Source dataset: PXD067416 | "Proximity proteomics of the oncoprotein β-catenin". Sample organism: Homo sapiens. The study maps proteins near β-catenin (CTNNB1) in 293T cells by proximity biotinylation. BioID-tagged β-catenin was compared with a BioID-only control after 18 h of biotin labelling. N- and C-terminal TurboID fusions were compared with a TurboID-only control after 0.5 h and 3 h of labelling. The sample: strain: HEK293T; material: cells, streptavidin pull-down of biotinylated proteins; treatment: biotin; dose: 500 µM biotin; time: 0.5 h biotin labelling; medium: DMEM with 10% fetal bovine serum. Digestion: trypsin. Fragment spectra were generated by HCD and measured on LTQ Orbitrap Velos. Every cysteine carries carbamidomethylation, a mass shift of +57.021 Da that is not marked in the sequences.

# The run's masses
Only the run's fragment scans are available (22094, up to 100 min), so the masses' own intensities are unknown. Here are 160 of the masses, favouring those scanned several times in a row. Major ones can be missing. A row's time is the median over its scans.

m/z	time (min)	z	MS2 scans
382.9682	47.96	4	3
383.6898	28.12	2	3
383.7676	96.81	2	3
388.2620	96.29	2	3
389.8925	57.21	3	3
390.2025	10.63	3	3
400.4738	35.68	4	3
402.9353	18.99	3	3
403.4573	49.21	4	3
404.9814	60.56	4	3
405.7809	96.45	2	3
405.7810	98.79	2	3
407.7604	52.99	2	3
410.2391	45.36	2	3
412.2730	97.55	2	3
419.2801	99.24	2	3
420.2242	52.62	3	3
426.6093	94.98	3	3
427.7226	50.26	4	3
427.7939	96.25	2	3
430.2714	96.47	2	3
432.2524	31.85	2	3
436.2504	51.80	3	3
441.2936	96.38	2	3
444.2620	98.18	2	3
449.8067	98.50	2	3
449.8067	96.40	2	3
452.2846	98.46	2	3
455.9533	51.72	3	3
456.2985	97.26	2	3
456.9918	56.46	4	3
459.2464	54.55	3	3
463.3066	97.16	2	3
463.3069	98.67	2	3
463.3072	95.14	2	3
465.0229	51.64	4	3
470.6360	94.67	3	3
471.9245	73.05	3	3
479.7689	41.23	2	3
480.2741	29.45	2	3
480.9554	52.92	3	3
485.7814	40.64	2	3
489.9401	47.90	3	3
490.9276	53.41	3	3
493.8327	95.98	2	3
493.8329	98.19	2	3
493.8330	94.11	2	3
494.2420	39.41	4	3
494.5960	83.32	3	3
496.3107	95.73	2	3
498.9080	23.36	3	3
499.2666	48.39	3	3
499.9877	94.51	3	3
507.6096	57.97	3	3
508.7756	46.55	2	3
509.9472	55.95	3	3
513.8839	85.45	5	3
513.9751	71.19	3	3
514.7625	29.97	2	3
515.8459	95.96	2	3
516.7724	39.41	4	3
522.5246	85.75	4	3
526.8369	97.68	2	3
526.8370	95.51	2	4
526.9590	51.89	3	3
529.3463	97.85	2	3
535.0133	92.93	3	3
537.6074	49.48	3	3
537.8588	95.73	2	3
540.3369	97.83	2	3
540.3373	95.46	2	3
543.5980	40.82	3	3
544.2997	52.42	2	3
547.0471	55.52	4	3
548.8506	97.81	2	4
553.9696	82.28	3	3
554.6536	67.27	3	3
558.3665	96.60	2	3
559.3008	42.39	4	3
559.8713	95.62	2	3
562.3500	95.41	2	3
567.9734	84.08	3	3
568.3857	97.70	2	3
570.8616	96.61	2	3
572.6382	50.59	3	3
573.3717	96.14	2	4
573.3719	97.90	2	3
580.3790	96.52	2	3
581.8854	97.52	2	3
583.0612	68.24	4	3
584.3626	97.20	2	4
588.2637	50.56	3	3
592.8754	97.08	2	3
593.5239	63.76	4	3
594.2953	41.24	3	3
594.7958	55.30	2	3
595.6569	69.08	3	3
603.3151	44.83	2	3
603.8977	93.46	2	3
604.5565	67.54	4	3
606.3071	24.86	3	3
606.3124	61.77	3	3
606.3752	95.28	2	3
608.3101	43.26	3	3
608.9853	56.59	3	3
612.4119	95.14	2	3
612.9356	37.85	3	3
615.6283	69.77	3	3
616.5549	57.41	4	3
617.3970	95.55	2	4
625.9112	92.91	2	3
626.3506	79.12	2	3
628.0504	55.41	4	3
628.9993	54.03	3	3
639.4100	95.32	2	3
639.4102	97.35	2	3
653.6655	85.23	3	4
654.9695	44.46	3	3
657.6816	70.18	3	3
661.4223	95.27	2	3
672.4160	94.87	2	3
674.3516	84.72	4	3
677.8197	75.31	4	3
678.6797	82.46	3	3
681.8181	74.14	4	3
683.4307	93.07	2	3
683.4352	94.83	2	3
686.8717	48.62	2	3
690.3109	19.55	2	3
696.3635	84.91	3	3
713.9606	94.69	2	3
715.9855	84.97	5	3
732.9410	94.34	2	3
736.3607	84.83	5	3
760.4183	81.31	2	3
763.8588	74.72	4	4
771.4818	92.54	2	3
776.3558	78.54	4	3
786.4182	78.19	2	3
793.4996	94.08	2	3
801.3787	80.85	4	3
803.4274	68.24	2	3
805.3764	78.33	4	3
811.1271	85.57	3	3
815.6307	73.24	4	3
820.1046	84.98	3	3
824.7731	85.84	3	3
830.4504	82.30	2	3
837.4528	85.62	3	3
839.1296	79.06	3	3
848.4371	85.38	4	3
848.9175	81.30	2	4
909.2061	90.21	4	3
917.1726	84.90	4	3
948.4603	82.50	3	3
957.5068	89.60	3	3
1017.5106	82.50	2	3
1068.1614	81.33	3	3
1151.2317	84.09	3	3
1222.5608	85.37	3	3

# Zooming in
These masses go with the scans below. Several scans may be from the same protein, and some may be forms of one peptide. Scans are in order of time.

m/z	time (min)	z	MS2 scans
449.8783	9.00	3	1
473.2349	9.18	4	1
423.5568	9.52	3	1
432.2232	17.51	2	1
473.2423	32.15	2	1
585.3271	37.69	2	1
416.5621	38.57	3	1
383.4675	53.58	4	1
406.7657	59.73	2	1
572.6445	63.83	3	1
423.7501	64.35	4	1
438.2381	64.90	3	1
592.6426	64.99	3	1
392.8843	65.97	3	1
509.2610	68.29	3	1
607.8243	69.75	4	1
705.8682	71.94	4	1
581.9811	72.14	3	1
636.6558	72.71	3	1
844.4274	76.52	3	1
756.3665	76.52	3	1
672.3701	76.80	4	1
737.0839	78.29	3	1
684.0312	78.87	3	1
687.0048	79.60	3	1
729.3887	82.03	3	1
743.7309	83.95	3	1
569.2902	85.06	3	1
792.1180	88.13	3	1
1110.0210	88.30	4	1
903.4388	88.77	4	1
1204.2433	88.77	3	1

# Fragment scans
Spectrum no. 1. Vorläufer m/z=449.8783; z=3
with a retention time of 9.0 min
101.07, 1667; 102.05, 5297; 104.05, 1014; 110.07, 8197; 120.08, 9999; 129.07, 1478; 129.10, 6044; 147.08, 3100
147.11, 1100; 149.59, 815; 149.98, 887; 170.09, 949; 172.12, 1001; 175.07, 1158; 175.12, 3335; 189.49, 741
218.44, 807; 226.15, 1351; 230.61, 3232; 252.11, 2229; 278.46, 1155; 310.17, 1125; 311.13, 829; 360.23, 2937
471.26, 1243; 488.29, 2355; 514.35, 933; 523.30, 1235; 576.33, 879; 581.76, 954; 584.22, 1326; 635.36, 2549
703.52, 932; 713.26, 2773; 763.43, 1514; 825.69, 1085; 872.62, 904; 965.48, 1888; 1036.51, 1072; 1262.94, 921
Peptide call: HNMSGGEFQGKR (very strong)
Peak annotations: 101.07 -> imm(Q) | 102.05 -> imm(E) | 104.05 -> imm(M) | 110.07 -> imm(H) | 120.08 -> imm(F) | 175.12 -> y(1) | 252.11 -> b(2) | 360.23 -> y(3) | 471.26 -> y(4)-NH3 | 488.29 -> y(4) | 584.22 -> b(6) | 635.36 -> y(5) | 713.26 -> b(7) | 965.48 -> y(9)

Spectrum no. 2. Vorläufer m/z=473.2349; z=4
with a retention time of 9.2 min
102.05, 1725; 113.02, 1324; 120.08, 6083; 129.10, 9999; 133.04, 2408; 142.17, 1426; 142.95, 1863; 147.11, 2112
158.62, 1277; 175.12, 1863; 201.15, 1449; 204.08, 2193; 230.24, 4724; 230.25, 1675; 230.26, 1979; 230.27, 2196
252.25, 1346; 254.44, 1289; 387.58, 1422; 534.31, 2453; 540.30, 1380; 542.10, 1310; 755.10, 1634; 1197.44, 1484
Peptide call: no peptide assigned

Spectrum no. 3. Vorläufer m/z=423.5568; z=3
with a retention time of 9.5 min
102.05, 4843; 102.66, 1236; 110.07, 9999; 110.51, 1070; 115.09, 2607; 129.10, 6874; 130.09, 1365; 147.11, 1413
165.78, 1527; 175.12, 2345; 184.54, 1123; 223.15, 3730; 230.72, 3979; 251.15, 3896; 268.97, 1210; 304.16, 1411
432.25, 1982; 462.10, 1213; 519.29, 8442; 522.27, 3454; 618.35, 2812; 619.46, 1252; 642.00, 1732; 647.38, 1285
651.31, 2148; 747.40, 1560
Peptide call: HIAAEEVSKER (very strong)
Peak annotations: 102.05 -> imm(E) | 110.07 -> imm(H) | 175.12 -> y(1) | 223.15 -> a(2) | 251.15 -> b(2) | 304.16 -> y(2) | 432.25 -> y(3) | 519.29 -> y(4) | 522.27 -> b(5) | 618.35 -> y(5) | 651.31 -> b(6) | 747.40 -> y(6)

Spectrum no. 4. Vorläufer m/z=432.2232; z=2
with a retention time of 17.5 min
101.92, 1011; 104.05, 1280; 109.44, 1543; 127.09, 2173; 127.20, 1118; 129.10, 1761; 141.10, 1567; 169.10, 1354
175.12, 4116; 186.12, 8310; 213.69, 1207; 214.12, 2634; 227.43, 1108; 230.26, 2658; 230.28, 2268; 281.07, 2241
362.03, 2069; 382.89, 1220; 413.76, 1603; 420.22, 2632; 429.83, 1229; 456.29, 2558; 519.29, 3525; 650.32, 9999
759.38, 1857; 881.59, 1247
Peptide call: NVMVSTGR (very strong)
Peak annotations: 104.05 -> imm(M) | 175.12 -> y(1) | 186.12 -> a(2) | 214.12 -> b(2) | 420.22 -> y(4) | 519.29 -> y(5) | 650.32 -> y(6)

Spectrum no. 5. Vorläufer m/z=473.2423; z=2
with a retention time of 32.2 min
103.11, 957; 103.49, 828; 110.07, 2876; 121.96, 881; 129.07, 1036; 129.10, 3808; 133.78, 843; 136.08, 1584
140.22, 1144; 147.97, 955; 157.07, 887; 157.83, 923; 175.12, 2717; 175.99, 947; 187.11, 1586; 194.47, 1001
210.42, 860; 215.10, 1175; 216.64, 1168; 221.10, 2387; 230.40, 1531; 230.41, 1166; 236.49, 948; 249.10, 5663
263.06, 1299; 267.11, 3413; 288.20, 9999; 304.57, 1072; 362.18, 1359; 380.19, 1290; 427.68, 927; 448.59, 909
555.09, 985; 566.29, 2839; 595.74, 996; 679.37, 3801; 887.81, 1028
Peptide call: EHIYDLR (strong)
Peak annotations: 110.07 -> imm(H) | 136.08 -> imm(Y) | 175.12 -> y(1) | 249.10 -> b(2)-H2O | 267.11 -> b(2) | 288.20 -> y(2) | 362.18 -> b(3)-H2O | 380.19 -> b(3) | 566.29 -> y(4) | 679.37 -> y(5)

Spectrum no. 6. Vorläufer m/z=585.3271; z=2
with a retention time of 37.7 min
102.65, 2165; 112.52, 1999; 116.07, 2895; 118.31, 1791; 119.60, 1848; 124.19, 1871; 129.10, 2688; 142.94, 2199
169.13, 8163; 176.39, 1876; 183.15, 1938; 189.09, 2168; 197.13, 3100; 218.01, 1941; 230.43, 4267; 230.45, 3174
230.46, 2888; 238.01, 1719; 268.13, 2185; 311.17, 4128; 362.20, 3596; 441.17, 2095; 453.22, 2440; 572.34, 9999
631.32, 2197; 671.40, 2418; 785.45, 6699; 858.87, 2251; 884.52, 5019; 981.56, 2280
Peptide call: STPVNVPISQK (very strong)
Peak annotations: 129.10 -> y(1)-H2O | 189.09 -> b(2) | 268.13 -> b(3)-H2O | 311.17 -> PVN internal | 362.20 -> y(3) | 572.34 -> y(5) | 671.40 -> y(6) | 785.45 -> y(7) | 884.52 -> y(8) | 981.56 -> y(9)

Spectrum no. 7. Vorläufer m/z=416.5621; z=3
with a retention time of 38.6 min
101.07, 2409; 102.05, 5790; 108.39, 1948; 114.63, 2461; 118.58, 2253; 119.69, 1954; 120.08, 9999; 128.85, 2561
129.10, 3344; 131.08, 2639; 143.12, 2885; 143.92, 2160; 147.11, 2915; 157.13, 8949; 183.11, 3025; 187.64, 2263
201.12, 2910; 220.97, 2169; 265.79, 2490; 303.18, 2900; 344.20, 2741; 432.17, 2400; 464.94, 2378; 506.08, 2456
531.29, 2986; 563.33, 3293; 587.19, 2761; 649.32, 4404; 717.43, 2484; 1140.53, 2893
Peptide call: no peptide assigned

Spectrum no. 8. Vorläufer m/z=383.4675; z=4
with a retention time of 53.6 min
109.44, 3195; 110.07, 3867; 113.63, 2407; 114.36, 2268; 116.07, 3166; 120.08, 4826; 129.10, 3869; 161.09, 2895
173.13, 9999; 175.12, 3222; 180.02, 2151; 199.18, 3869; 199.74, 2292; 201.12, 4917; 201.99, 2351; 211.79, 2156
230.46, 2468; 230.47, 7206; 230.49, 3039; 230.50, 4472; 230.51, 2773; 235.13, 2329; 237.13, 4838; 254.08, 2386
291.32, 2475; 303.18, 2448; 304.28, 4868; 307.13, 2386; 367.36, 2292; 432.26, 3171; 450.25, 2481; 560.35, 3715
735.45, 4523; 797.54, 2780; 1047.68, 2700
Peptide call: SLLSNLDEVKKER (strong)
Peak annotations: 173.13 -> a(2) | 175.12 -> y(1) | 201.12 -> b(2) | 432.26 -> y(3) | 560.35 -> y(4)

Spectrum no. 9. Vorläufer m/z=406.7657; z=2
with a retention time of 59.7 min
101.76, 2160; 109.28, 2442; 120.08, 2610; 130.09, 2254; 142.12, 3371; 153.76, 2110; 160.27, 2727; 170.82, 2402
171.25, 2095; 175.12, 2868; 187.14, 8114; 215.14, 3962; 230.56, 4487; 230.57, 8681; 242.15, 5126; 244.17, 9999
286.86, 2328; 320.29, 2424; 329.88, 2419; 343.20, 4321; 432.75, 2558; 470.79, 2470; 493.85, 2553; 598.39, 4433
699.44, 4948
Peptide call: ITIQIPK (weak)
Peak annotations: 130.09 -> y(1)-NH3 | 187.14 -> a(2) | 215.14 -> b(2) | 244.17 -> y(2) | 343.20 -> TIQ internal | 598.39 -> y(5) | 699.44 -> y(6)

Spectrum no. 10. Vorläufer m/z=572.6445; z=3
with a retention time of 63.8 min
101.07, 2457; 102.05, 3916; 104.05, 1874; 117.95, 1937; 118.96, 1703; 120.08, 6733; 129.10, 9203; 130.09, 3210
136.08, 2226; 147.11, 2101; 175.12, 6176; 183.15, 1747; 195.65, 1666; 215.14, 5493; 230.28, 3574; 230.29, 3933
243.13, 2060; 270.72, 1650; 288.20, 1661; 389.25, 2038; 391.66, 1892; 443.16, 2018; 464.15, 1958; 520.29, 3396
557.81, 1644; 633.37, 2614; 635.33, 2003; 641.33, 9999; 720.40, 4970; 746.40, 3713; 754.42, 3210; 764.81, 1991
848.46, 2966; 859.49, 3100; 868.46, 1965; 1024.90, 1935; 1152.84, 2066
Peptide call: LREAGNINQSLMTLR (very strong)
Peak annotations: 101.07 -> imm(Q) | 102.05 -> imm(E) | 104.05 -> imm(M) | 175.12 -> y(1) | 288.20 -> y(2) | 389.25 -> y(3) | 520.29 -> y(4) | 633.37 -> y(5) | 641.33 -> b(6) | 720.40 -> y(6) | 754.42 -> b(7) | 848.46 -> y(7) | 868.46 -> b(8)

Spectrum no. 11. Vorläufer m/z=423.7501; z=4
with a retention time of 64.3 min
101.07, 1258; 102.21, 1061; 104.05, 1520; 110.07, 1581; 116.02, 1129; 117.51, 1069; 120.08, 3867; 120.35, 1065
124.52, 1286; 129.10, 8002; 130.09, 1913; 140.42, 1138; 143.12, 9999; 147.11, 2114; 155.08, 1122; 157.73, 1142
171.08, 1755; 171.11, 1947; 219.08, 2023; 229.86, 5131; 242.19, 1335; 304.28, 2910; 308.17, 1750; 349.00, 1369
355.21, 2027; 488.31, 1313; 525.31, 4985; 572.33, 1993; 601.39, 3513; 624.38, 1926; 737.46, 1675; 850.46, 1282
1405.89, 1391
Peptide call: GLLKDAQTQLVGLHAK (strong)
Peak annotations: 101.07 -> imm(Q) | 110.07 -> imm(H) | 129.10 -> y(1)-H2O | 130.09 -> y(1)-NH3 | 143.12 -> a(2) | 147.11 -> y(1) | 171.11 -> b(2) | 308.17 -> GLH internal | 355.21 -> y(3) | 525.31 -> y(5) | 624.38 -> y(6) | 737.46 -> y(7)

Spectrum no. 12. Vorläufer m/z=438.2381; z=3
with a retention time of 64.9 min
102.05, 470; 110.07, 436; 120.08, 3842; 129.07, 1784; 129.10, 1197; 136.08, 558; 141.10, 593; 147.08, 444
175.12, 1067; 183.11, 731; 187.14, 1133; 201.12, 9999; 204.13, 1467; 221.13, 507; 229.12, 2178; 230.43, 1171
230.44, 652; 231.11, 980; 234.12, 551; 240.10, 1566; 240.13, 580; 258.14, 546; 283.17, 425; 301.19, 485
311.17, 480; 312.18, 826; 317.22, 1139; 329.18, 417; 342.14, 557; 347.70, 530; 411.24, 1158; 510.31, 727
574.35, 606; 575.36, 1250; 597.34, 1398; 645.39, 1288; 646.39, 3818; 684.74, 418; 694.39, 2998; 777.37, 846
Peptide call: EQFTLPSVVHR (very strong)
Peak annotations: 102.05 -> a(1) | 110.07 -> imm(H) | 120.08 -> imm(F) | 175.12 -> y(1) | 240.10 -> b(2)-H2O | 312.18 -> y(2) | 347.70 -> y(6)^2 | 411.24 -> y(3) | 510.31 -> y(4) | 597.34 -> y(5) | 694.39 -> y(6)

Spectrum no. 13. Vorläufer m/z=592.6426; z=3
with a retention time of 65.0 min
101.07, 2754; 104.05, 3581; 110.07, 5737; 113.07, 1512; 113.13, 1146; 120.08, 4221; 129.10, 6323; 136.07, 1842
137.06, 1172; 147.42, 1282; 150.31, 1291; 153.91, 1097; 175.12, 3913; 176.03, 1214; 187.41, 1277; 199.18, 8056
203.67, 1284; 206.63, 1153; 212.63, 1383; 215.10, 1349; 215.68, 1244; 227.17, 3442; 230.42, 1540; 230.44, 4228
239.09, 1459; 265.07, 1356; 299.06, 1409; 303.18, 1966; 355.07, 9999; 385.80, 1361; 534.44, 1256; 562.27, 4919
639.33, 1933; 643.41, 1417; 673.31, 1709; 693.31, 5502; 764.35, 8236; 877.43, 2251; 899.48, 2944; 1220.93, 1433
Peptide call: LLTEKDAQIAMMQQR (very strong)
Peak annotations: 101.07 -> imm(Q) | 104.05 -> imm(M) | 175.12 -> y(1) | 199.18 -> a(2) | 227.17 -> b(2) | 303.18 -> y(2) | 562.27 -> y(4) | 693.31 -> y(5) | 764.35 -> y(6) | 877.43 -> y(7) | 899.48 -> b(8)

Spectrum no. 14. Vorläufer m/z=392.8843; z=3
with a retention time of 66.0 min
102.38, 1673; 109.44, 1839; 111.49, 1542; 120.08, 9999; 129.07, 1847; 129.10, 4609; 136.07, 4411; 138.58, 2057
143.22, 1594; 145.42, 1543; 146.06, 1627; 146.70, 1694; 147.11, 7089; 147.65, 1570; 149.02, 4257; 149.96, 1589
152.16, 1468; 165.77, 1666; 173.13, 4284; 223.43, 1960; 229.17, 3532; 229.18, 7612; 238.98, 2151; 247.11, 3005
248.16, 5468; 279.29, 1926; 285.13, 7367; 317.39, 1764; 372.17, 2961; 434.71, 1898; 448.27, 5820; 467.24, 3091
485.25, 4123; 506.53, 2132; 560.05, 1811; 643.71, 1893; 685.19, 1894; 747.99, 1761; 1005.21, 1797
Peptide call: FHSLPFSLTK (very strong)
Peak annotations: 120.08 -> imm(F) | 129.10 -> y(1)-H2O | 147.11 -> y(1) | 248.16 -> y(2) | 285.13 -> b(2) | 372.17 -> b(3) | 448.27 -> y(4) | 467.24 -> b(4)-H2O | 485.25 -> b(4)

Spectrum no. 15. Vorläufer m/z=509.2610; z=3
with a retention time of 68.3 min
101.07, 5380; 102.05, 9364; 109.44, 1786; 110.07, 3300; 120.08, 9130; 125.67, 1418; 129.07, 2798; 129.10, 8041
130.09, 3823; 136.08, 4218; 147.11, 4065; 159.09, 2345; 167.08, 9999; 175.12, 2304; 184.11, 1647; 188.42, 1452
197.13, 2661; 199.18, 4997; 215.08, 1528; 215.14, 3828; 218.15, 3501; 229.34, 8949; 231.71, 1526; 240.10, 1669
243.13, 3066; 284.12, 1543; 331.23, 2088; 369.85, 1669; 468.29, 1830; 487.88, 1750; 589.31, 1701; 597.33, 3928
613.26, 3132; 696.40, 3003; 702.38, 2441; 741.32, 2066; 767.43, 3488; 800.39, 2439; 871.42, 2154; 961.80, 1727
Peptide call: QMELEQAVEHIAK (very strong)
Peak annotations: 101.07 -> a(1) | 102.05 -> imm(E) | 110.07 -> imm(H) | 129.10 -> y(1)-H2O | 130.09 -> y(1)-NH3 | 147.11 -> y(1) | 218.15 -> y(2) | 331.23 -> y(3) | 468.29 -> y(4) | 597.33 -> y(5) | 613.26 -> b(5)-H2O | 696.40 -> y(6) | 741.32 -> b(6)-H2O | 767.43 -> y(7)

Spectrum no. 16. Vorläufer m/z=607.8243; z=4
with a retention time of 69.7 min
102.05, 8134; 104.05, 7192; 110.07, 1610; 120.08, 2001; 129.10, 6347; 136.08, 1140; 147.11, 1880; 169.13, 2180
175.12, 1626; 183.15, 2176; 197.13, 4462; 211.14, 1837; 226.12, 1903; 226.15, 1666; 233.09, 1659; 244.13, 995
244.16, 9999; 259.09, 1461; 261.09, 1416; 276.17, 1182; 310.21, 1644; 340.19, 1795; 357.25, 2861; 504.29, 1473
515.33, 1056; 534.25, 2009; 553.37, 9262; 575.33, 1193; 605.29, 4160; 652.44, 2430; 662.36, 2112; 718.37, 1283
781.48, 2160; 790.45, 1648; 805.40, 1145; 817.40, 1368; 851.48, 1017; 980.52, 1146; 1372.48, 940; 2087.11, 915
Peptide call: TRFVASKPLEEEEMEVPVLPK (very strong)
Peak annotations: 102.05 -> imm(E) | 104.05 -> imm(M) | 120.08 -> imm(F) | 129.10 -> y(1)-H2O | 147.11 -> y(1) | 169.13 -> VP-CO internal | 183.15 -> PL-CO internal | 197.13 -> VP internal | 211.14 -> PL internal | 226.15 -> y(2)-H2O | 233.09 -> EM-CO internal | 244.16 -> y(2) | 259.09 -> EE internal | 261.09 -> EM internal | 310.21 -> PVL internal | 340.19 -> PLE internal | 357.25 -> y(3) | 504.29 -> b(4) | 553.37 -> y(5) | 575.33 -> b(5) | 652.44 -> y(6) | 662.36 -> b(6) | 781.48 -> y(7) | 790.45 -> b(7)

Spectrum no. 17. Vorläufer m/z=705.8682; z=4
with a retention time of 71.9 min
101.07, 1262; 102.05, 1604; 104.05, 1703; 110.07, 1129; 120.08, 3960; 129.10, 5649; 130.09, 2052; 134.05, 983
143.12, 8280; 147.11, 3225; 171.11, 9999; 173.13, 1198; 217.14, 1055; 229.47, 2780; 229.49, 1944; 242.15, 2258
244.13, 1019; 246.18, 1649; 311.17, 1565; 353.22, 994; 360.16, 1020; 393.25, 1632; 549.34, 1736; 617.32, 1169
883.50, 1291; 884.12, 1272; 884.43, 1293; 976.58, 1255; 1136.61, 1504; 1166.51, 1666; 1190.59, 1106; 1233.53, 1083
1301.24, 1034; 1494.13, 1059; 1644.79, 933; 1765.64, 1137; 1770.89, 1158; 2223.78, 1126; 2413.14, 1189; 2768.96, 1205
Peptide call: VAASIGNAQKLPMCDKCGTGIVGVFVK (strong)
Peak annotations: 101.07 -> imm(Q) | 104.05 -> imm(M) | 120.08 -> imm(F) | 129.10 -> y(1)-H2O | 130.09 -> y(1)-NH3 | 143.12 -> a(2) | 147.11 -> y(1) | 171.11 -> b(2) | 242.15 -> b(3) | 244.13 -> DK internal | 246.18 -> y(2) | 311.17 -> b(4)-H2O | 393.25 -> y(3) | 549.34 -> y(5) | 884.12 -> y(25)^3 | 884.43 -> y(16)^2 | 976.58 -> y(10) | 1136.61 -> y(11)

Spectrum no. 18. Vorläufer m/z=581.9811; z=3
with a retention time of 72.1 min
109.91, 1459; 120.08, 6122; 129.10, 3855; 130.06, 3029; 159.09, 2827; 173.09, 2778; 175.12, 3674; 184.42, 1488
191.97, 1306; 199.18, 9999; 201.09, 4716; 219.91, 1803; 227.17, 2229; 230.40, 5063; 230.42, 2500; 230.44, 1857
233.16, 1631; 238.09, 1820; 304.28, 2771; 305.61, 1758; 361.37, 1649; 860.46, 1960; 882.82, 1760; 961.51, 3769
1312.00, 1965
Peptide call: IIAELNETWEEKLR (moderate)
Peak annotations: 159.09 -> imm(W) | 175.12 -> y(1) | 199.18 -> a(2) | 227.17 -> b(2) | 860.46 -> y(6) | 961.51 -> y(7)

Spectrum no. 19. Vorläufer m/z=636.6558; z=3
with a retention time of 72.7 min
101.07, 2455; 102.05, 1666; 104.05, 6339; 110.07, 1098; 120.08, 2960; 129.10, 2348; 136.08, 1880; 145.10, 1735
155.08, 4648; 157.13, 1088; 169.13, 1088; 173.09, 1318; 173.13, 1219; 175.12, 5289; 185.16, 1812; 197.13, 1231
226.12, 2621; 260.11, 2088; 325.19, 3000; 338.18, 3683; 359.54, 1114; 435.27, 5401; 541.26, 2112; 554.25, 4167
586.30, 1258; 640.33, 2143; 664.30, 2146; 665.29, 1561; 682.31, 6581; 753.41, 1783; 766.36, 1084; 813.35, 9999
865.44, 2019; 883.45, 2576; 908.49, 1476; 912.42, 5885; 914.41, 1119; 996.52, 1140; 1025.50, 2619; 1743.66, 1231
Peptide call: ATAPVQSEVLVMQSEYR (very strong)
Peak annotations: 101.07 -> imm(Q) | 102.05 -> imm(E) | 104.05 -> imm(M) | 136.08 -> imm(Y) | 145.10 -> a(2) | 155.08 -> b(2)-H2O | 169.13 -> PV-CO internal | 173.09 -> b(2) | 175.12 -> y(1) | 197.13 -> PV internal | 226.12 -> b(3)-H2O | 260.11 -> MQ internal | 325.19 -> PVQ internal | 338.18 -> y(2) | 541.26 -> PVQSE internal | 554.25 -> y(4) | 640.33 -> PVQSEV internal | 664.30 -> y(5)-H2O | 665.29 -> y(5)-NH3 | 682.31 -> y(5) | 813.35 -> y(6) | 865.44 -> b(9)-H2O | 883.45 -> b(9) | 912.42 -> y(7) | 1025.50 -> y(8)

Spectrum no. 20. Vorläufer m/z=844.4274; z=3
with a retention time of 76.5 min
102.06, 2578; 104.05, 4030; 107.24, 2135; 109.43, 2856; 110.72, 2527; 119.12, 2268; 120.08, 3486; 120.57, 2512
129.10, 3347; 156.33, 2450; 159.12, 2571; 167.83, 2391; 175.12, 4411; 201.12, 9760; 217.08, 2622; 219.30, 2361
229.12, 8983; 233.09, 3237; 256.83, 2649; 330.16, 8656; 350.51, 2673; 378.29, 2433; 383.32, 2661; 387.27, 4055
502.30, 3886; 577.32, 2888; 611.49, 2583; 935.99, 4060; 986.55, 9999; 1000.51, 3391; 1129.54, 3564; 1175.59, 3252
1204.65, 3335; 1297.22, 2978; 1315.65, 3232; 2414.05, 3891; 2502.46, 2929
Peptide call: LDTMAETNSISLNGPLRTDDLVR (strong)
Peak annotations: 102.06 -> imm(E) | 104.05 -> imm(M) | 175.12 -> y(1) | 201.12 -> a(2) | 229.12 -> b(2) | 330.16 -> b(3) | 387.27 -> y(3) | 502.30 -> y(4) | 935.99 -> y(17)^2 | 1000.51 -> y(18)^2 | 1129.54 -> b(21)^2

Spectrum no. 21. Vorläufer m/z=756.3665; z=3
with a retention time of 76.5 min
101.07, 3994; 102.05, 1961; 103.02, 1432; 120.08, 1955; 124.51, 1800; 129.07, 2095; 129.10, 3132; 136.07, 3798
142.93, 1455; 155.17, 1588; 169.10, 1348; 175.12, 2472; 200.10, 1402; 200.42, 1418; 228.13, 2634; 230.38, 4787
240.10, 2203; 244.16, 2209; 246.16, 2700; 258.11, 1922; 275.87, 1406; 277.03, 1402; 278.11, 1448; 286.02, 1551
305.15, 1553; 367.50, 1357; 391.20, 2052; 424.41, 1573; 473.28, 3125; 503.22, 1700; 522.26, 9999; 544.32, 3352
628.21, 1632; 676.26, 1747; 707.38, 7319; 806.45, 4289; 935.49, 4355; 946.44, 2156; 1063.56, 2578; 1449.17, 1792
Peptide call: EAGGNYTPALTEQEVYAQVAR (strong)
Peak annotations: 101.07 -> imm(Q) | 102.05 -> a(1) | 129.07 -> AG internal | 136.07 -> imm(Y) | 169.10 -> PA internal | 175.12 -> y(1) | 200.10 -> AQ internal | 228.13 -> QV internal | 240.10 -> b(3)-H2O | 246.16 -> y(2) | 258.11 -> b(3) | 278.11 -> NY internal | 473.28 -> y(4) | 544.32 -> y(5) | 676.26 -> b(7)-NH3 | 707.38 -> y(6) | 806.45 -> y(7) | 935.49 -> y(8) | 1063.56 -> y(9)

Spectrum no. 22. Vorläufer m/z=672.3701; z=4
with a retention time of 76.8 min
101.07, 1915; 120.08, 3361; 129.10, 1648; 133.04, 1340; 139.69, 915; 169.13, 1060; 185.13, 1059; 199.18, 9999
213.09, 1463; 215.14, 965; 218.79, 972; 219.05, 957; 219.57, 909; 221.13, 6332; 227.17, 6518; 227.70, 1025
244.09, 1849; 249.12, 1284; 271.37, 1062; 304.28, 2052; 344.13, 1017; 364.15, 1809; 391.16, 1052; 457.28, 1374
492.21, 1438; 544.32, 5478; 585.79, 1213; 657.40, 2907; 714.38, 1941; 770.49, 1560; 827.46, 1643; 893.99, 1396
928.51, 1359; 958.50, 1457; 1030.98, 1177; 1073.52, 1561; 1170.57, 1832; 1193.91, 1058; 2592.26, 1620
Peptide call: ILTFDQLALDSPKGCGTVLLSGPRK (strong)
Peak annotations: 101.07 -> imm(Q) | 120.08 -> imm(F) | 129.10 -> y(1)-H2O | 133.04 -> imm(C(cam)) | 185.13 -> LA internal | 199.18 -> a(2) | 215.14 -> LT internal | 221.13 -> TF-CO internal | 227.17 -> b(2) | 244.09 -> DQ internal | 249.12 -> TF internal | 364.15 -> TFD internal | 391.16 -> FDQ internal | 457.28 -> y(4) | 492.21 -> TFDQ internal | 544.32 -> y(5) | 657.40 -> y(6) | 770.49 -> y(7) | 928.51 -> y(18)^2

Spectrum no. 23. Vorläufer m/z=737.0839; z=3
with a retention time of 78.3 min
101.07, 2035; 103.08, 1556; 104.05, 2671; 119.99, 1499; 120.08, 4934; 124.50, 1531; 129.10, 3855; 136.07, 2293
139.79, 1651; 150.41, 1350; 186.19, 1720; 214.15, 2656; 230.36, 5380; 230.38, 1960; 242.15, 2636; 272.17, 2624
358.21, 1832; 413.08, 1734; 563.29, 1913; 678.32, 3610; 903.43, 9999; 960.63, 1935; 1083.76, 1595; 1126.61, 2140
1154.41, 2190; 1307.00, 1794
Peptide call: QLIVLGNKVDLLPQDAPGYR (weak)
Peak annotations: 101.07 -> a(1) | 136.07 -> imm(Y) | 214.15 -> a(2) | 242.15 -> b(2) | 563.29 -> y(5) | 678.32 -> y(6) | 903.43 -> y(8)

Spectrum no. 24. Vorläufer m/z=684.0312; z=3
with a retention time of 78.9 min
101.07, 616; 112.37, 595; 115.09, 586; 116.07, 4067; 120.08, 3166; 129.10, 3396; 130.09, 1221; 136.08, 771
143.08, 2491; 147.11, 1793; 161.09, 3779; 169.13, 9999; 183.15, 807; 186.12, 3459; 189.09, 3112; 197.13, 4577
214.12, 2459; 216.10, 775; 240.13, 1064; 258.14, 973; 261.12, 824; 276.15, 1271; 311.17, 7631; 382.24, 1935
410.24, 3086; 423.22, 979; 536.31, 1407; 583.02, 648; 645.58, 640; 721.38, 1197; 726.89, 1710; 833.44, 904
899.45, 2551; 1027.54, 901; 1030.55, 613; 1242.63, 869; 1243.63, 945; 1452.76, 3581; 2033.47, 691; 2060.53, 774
Compared with scan 6, this peptide measures about 880.43 Da heavier. Shared peaks include scan 6's b(2). Shifted by that mass: that scan's y(3) to 1242.63 (y(10) here), y(5) to 1452.76 (y(12) here).
Peptide call: STPVNVPISQKFTDLFEK (very strong)
Peak annotations: 101.07 -> imm(Q) | 120.08 -> imm(F) | 129.10 -> y(1)-H2O | 130.09 -> y(1)-NH3 | 147.11 -> y(1) | 161.09 -> a(2) | 189.09 -> b(2) | 258.14 -> a(3) | 276.15 -> y(2) | 311.17 -> PVN internal | 410.24 -> PVNV internal | 423.22 -> y(3) | 536.31 -> y(4) | 726.89 -> y(12)^2 | 833.44 -> y(14)^2 | 899.45 -> y(7) | 1027.54 -> y(8) | 1242.63 -> y(10) | 1243.63 -> y(10) isotope | 1452.76 -> y(12)

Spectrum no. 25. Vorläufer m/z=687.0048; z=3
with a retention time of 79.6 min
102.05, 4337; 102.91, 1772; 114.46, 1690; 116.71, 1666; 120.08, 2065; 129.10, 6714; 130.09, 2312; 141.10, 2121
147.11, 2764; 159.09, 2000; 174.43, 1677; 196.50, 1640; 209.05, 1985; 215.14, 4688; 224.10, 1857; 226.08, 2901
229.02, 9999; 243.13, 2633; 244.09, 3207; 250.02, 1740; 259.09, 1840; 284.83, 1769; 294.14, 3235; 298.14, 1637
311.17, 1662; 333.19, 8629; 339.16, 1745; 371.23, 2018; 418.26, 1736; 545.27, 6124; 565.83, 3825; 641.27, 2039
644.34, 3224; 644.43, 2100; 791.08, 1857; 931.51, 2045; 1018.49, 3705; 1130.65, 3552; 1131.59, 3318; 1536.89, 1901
Peptide call: ENLEEEAIIMKDVPDWK (strong)
Peak annotations: 102.05 -> a(1) | 129.10 -> y(1)-H2O | 130.09 -> y(1)-NH3 | 147.11 -> y(1) | 159.09 -> imm(W) | 226.08 -> b(2)-H2O | 244.09 -> b(2) | 333.19 -> y(2) | 339.16 -> b(3)-H2O | 545.27 -> y(4) | 644.34 -> y(5) | 1018.49 -> y(8) | 1131.59 -> y(9)

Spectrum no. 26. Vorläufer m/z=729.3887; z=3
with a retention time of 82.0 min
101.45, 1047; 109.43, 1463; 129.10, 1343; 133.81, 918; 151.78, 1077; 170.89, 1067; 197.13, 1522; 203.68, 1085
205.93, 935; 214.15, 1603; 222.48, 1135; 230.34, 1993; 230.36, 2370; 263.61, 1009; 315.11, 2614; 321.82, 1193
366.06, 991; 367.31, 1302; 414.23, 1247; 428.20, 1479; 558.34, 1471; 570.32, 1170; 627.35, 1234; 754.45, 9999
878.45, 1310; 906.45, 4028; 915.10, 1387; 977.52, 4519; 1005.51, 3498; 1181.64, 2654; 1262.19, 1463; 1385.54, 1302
Peptide call: MRLFVSDGVPGCLPVLAAAGR (weak)
Peak annotations: 315.11 -> PGC internal | 428.20 -> PGCL internal | 558.34 -> y(6) | 754.45 -> y(8) | 878.45 -> a(8) | 906.45 -> b(8) | 977.52 -> a(9) | 1005.51 -> b(9) | 1181.64 -> y(12)

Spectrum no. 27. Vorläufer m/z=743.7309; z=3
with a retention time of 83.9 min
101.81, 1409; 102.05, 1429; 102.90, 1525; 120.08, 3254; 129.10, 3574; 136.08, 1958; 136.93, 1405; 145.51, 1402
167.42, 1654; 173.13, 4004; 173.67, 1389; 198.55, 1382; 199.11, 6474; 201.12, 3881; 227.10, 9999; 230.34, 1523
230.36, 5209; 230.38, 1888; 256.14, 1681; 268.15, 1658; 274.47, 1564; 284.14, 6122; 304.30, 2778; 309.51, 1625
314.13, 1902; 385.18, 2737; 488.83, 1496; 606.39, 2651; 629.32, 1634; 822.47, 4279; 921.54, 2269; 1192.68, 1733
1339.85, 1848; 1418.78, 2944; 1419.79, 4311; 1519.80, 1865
Peptide call: LSPEPWTPETGLVTDAFKLK (strong)
Peak annotations: 102.05 -> imm(E) | 120.08 -> imm(F) | 129.10 -> y(1)-H2O | 173.13 -> a(2) | 201.12 -> b(2) | 314.13 -> SPE internal | 385.18 -> PWT internal | 606.39 -> y(5) | 822.47 -> y(7) | 921.54 -> y(8) | 1192.68 -> y(11) | 1418.78 -> y(13) | 1419.79 -> y(13) isotope

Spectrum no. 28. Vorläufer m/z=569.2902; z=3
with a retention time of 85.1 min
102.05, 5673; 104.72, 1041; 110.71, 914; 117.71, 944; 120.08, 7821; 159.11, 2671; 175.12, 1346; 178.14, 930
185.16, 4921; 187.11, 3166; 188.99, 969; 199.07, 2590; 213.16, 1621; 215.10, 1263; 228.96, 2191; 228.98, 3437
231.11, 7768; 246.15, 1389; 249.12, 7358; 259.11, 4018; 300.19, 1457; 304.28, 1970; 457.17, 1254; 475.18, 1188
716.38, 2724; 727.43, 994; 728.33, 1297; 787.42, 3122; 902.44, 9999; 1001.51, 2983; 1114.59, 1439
Peptide call: EFESVLVDAFSHVAR (very strong)
Peak annotations: 102.05 -> a(1) | 120.08 -> imm(F) | 159.11 -> SV-CO internal | 175.12 -> y(1) | 185.16 -> VL-CO internal | 187.11 -> SV internal | 213.16 -> VL internal | 215.10 -> VD internal | 246.15 -> y(2) | 249.12 -> a(2) | 259.11 -> b(2)-H2O | 300.19 -> SVL internal | 475.18 -> b(4)-H2O | 716.38 -> y(6) | 787.42 -> y(7) | 902.44 -> y(8) | 1001.51 -> y(9) | 1114.59 -> y(10)

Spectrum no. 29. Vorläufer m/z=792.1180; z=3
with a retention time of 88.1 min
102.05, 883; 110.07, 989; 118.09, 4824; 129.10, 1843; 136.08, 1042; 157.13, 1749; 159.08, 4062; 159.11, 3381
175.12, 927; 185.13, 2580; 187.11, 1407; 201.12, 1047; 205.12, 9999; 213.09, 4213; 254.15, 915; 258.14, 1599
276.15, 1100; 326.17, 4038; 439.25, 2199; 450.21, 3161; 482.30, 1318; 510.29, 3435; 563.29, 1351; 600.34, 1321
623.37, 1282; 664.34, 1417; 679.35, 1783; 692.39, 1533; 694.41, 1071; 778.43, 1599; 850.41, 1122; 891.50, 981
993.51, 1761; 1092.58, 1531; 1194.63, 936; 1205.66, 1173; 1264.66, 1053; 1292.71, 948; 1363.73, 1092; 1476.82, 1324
Peptide call: LAPDLLASISNISPHLMIVIASV (strong)
Peak annotations: 110.07 -> imm(H) | 118.09 -> y(1) | 157.13 -> a(2) | 185.13 -> b(2) | 187.11 -> y(2)-H2O | 205.12 -> y(2) | 258.14 -> y(3)-H2O | 276.15 -> y(3) | 326.17 -> PDL internal | 439.25 -> PDLL internal | 482.30 -> a(5) | 510.29 -> b(5) | 623.37 -> b(6) | 694.41 -> b(7)

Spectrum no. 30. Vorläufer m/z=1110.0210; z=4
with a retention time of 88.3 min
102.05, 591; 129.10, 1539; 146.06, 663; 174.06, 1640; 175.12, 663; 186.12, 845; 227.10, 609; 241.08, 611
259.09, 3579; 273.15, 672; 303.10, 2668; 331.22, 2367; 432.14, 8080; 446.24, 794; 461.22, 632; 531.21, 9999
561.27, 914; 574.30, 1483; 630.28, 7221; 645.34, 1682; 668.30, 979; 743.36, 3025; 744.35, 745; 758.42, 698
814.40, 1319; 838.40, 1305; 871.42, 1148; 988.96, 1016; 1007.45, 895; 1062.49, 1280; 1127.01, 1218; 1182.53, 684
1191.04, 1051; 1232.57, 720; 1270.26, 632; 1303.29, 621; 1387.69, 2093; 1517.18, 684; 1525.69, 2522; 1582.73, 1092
Peptide call: [Acetyl]-MEEVVIAGMSGKLPESENLQEFWDNLIGGVDMVTDDDRR (very strong)
Peak annotations: 102.05 -> imm(E) | 146.06 -> a(1) | 174.06 -> b(1) | 175.12 -> y(1) | 186.12 -> GK internal | 227.10 -> PE internal | 241.08 -> EE-H2O internal | 259.09 -> EE internal | 273.15 -> SGK internal | 303.10 -> b(2) | 331.22 -> y(2) | 432.14 -> b(3) | 446.24 -> y(3) | 531.21 -> b(4) | 561.27 -> y(4) | 630.28 -> b(5) | 668.30 -> y(12)^2 | 743.36 -> b(6) | 814.40 -> b(7) | 838.40 -> y(15)^2 | 871.42 -> b(8) | 988.96 -> y(17)^2 | 1007.45 -> y(8) | 1062.49 -> y(18)^2 | 1127.01 -> y(19)^2 | 1182.53 -> y(20)-NH3^2 | 1191.04 -> y(20)^2 | 1387.69 -> b(13) | 1517.18 -> y(26)-NH3^2 | 1525.69 -> y(26)^2

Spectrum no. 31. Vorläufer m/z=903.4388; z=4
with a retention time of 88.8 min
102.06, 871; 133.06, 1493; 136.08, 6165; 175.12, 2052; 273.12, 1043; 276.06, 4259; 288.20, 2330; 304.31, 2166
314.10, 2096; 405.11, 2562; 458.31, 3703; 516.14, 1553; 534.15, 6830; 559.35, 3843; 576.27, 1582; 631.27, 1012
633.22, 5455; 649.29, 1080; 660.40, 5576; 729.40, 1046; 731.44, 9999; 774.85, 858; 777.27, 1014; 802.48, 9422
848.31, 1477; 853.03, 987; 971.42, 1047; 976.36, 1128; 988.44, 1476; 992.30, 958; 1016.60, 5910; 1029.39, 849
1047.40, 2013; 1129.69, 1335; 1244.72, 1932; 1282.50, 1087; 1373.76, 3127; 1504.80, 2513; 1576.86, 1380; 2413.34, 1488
Peptide call: DCEEVGSAGAAYAAAALGVSNAAMEDLLTAATTGILR (very strong)
Peak annotations: 102.06 -> imm(E) | 136.08 -> imm(Y) | 175.12 -> y(1) | 273.12 -> SNA internal | 276.06 -> b(2) | 288.20 -> y(2) | 405.11 -> b(3) | 458.31 -> y(4) | 516.14 -> b(4)-H2O | 534.15 -> b(4) | 559.35 -> y(5) | 633.22 -> b(5) | 660.40 -> y(6) | 731.44 -> y(7) | 777.27 -> b(7) | 802.48 -> y(8) | 848.31 -> b(8) | 976.36 -> b(10) | 1016.60 -> y(10) | 1029.39 -> b(11)-H2O | 1047.40 -> b(11) | 1129.69 -> y(11) | 1244.72 -> y(12) | 1373.76 -> y(13) | 1504.80 -> y(14)

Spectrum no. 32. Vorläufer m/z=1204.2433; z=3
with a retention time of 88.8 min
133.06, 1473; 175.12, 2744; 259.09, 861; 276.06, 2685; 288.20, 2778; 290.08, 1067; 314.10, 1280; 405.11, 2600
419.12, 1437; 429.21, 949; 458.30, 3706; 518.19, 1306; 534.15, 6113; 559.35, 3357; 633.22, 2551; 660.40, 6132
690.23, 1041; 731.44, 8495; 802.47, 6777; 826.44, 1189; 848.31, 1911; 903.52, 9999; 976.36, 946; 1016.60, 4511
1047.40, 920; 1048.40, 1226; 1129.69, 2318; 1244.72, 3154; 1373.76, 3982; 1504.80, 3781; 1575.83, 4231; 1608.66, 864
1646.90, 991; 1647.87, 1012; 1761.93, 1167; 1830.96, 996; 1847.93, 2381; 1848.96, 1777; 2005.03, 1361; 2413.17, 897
Same neutral mass as scan 31, at another charge and at about the same time. Shared peaks include scan 31's y(6), y(7), y(8), y(10), y(11), y(12), y(13) and y(14).
Peptide call: DCEEVGSAGAAYAAAALGVSNAAMEDLLTAATTGILR (very strong)
Peak annotations: 175.12 -> y(1) | 259.09 -> EE internal | 276.06 -> b(2) | 288.20 -> y(2) | 290.08 -> CE internal | 405.11 -> b(3) | 419.12 -> CEE internal | 458.30 -> y(4) | 518.19 -> CEEV internal | 534.15 -> b(4) | 559.35 -> y(5) | 633.22 -> b(5) | 660.40 -> y(6) | 690.23 -> b(6) | 731.44 -> y(7) | 802.47 -> y(8) | 848.31 -> b(8) | 903.52 -> y(9) | 976.36 -> b(10) | 1016.60 -> y(10) | 1047.40 -> b(11) | 1129.69 -> y(11) | 1244.72 -> y(12) | 1373.76 -> y(13) | 1504.80 -> y(14) | 1575.83 -> y(15) | 1847.93 -> y(18)

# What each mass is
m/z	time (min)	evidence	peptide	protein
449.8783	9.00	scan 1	HNMSGGEFQGKR	MED1
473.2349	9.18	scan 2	no label	-
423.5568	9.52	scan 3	HIAAEEVSKER	MCM3AP
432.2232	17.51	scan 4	NVMVSTGR	TUBG1 (or a close relative)
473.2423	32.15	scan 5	EHIYDLR	CLINT1
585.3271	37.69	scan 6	STPVNVPISQK	PDCD6IP
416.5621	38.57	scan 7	no label	-
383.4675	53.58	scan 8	SLLSNLDEVKKER	PDCD6IP
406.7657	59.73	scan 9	ITIQIPK (uncertain)	MED1 (or a close relative), if the peptide is right
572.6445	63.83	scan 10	LREAGNINQSLMTLR	KIF23
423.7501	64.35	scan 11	GLLKDAQTQLVGLHAK	SPAG5
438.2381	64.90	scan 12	EQFTLPSVVHR	SPEN
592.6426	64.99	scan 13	LLTEKDAQIAMMQQR	NUMA1
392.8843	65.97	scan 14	FHSLPFSLTK	CYLD
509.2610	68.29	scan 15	QMELEQAVEHIAK	SPEN
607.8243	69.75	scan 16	TRFVASKPLEEEEMEVPVLPK	NUP153
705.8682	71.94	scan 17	VAASIGNAQKLPMCDKCGTGIVGVFVK	PDLIM1
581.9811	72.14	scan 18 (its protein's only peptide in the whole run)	IIAELNETWEEKLR (uncertain)	KIF1A (or a close relative), if the peptide is right (rests on one peptide)
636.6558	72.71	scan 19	ATAPVQSEVLVMQSEYR	SPEN
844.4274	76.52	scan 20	LDTMAETNSISLNGPLRTDDLVR	SPAG5
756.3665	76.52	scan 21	EAGGNYTPALTEQEVYAQVAR	SIN3A
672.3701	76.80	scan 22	ILTFDQLALDSPKGCGTVLLSGPRK	RPL18
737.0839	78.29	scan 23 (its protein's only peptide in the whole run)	QLIVLGNKVDLLPQDAPGYR (uncertain)	NOA1, if the peptide is right (rests on one peptide)
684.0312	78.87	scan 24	STPVNVPISQKFTDLFEK	PDCD6IP
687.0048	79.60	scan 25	ENLEEEAIIMKDVPDWK	NDUFA13
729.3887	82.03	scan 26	MRLFVSDGVPGCLPVLAAAGR (uncertain)	MARS1, if the peptide is right
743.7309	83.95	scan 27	LSPEPWTPETGLVTDAFKLK	ACSL3 (or a close relative)
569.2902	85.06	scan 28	EFESVLVDAFSHVAR	RPRD1B
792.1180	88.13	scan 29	LAPDLLASISNISPHLMIVIASV	SPEN
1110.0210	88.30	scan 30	[Acetyl]-MEEVVIAGMSGKLPESENLQEFWDNLIGGVDMVTDDDRR	FASN
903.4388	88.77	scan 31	DCEEVGSAGAAYAAAALGVSNAAMEDLLTAATTGILR	MCM3AP
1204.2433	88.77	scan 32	DCEEVGSAGAAYAAAALGVSNAAMEDLLTAATTGILR	MCM3AP

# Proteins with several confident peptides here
- Scans 3, 31 and 32: 2 peptides of Germinal-center associated nuclear protein (MCM3AP, O60318). These scans cover residues 1095-1142 of its 1980 residues.
- Scans 6, 8 and 24: 3 peptides of Programmed cell death 6-interacting protein (PDCD6IP, Q8WUM4). These scans cover residues 340-357 and 554-566 of its 868 residues.
- Scans 11 and 20: 2 peptides of Sperm-associated antigen 5 (SPAG5, Q96R06). These scans cover residues 149-171 and 611-626 of its 1193 residues.
- Scans 12, 15, 19 and 29: 4 peptides of Msx2-interacting protein (SPEN, Q96T58). These scans cover residues 207-217, 2168-2180, 3169-3185 and 3642-3664 of its 3664 residues.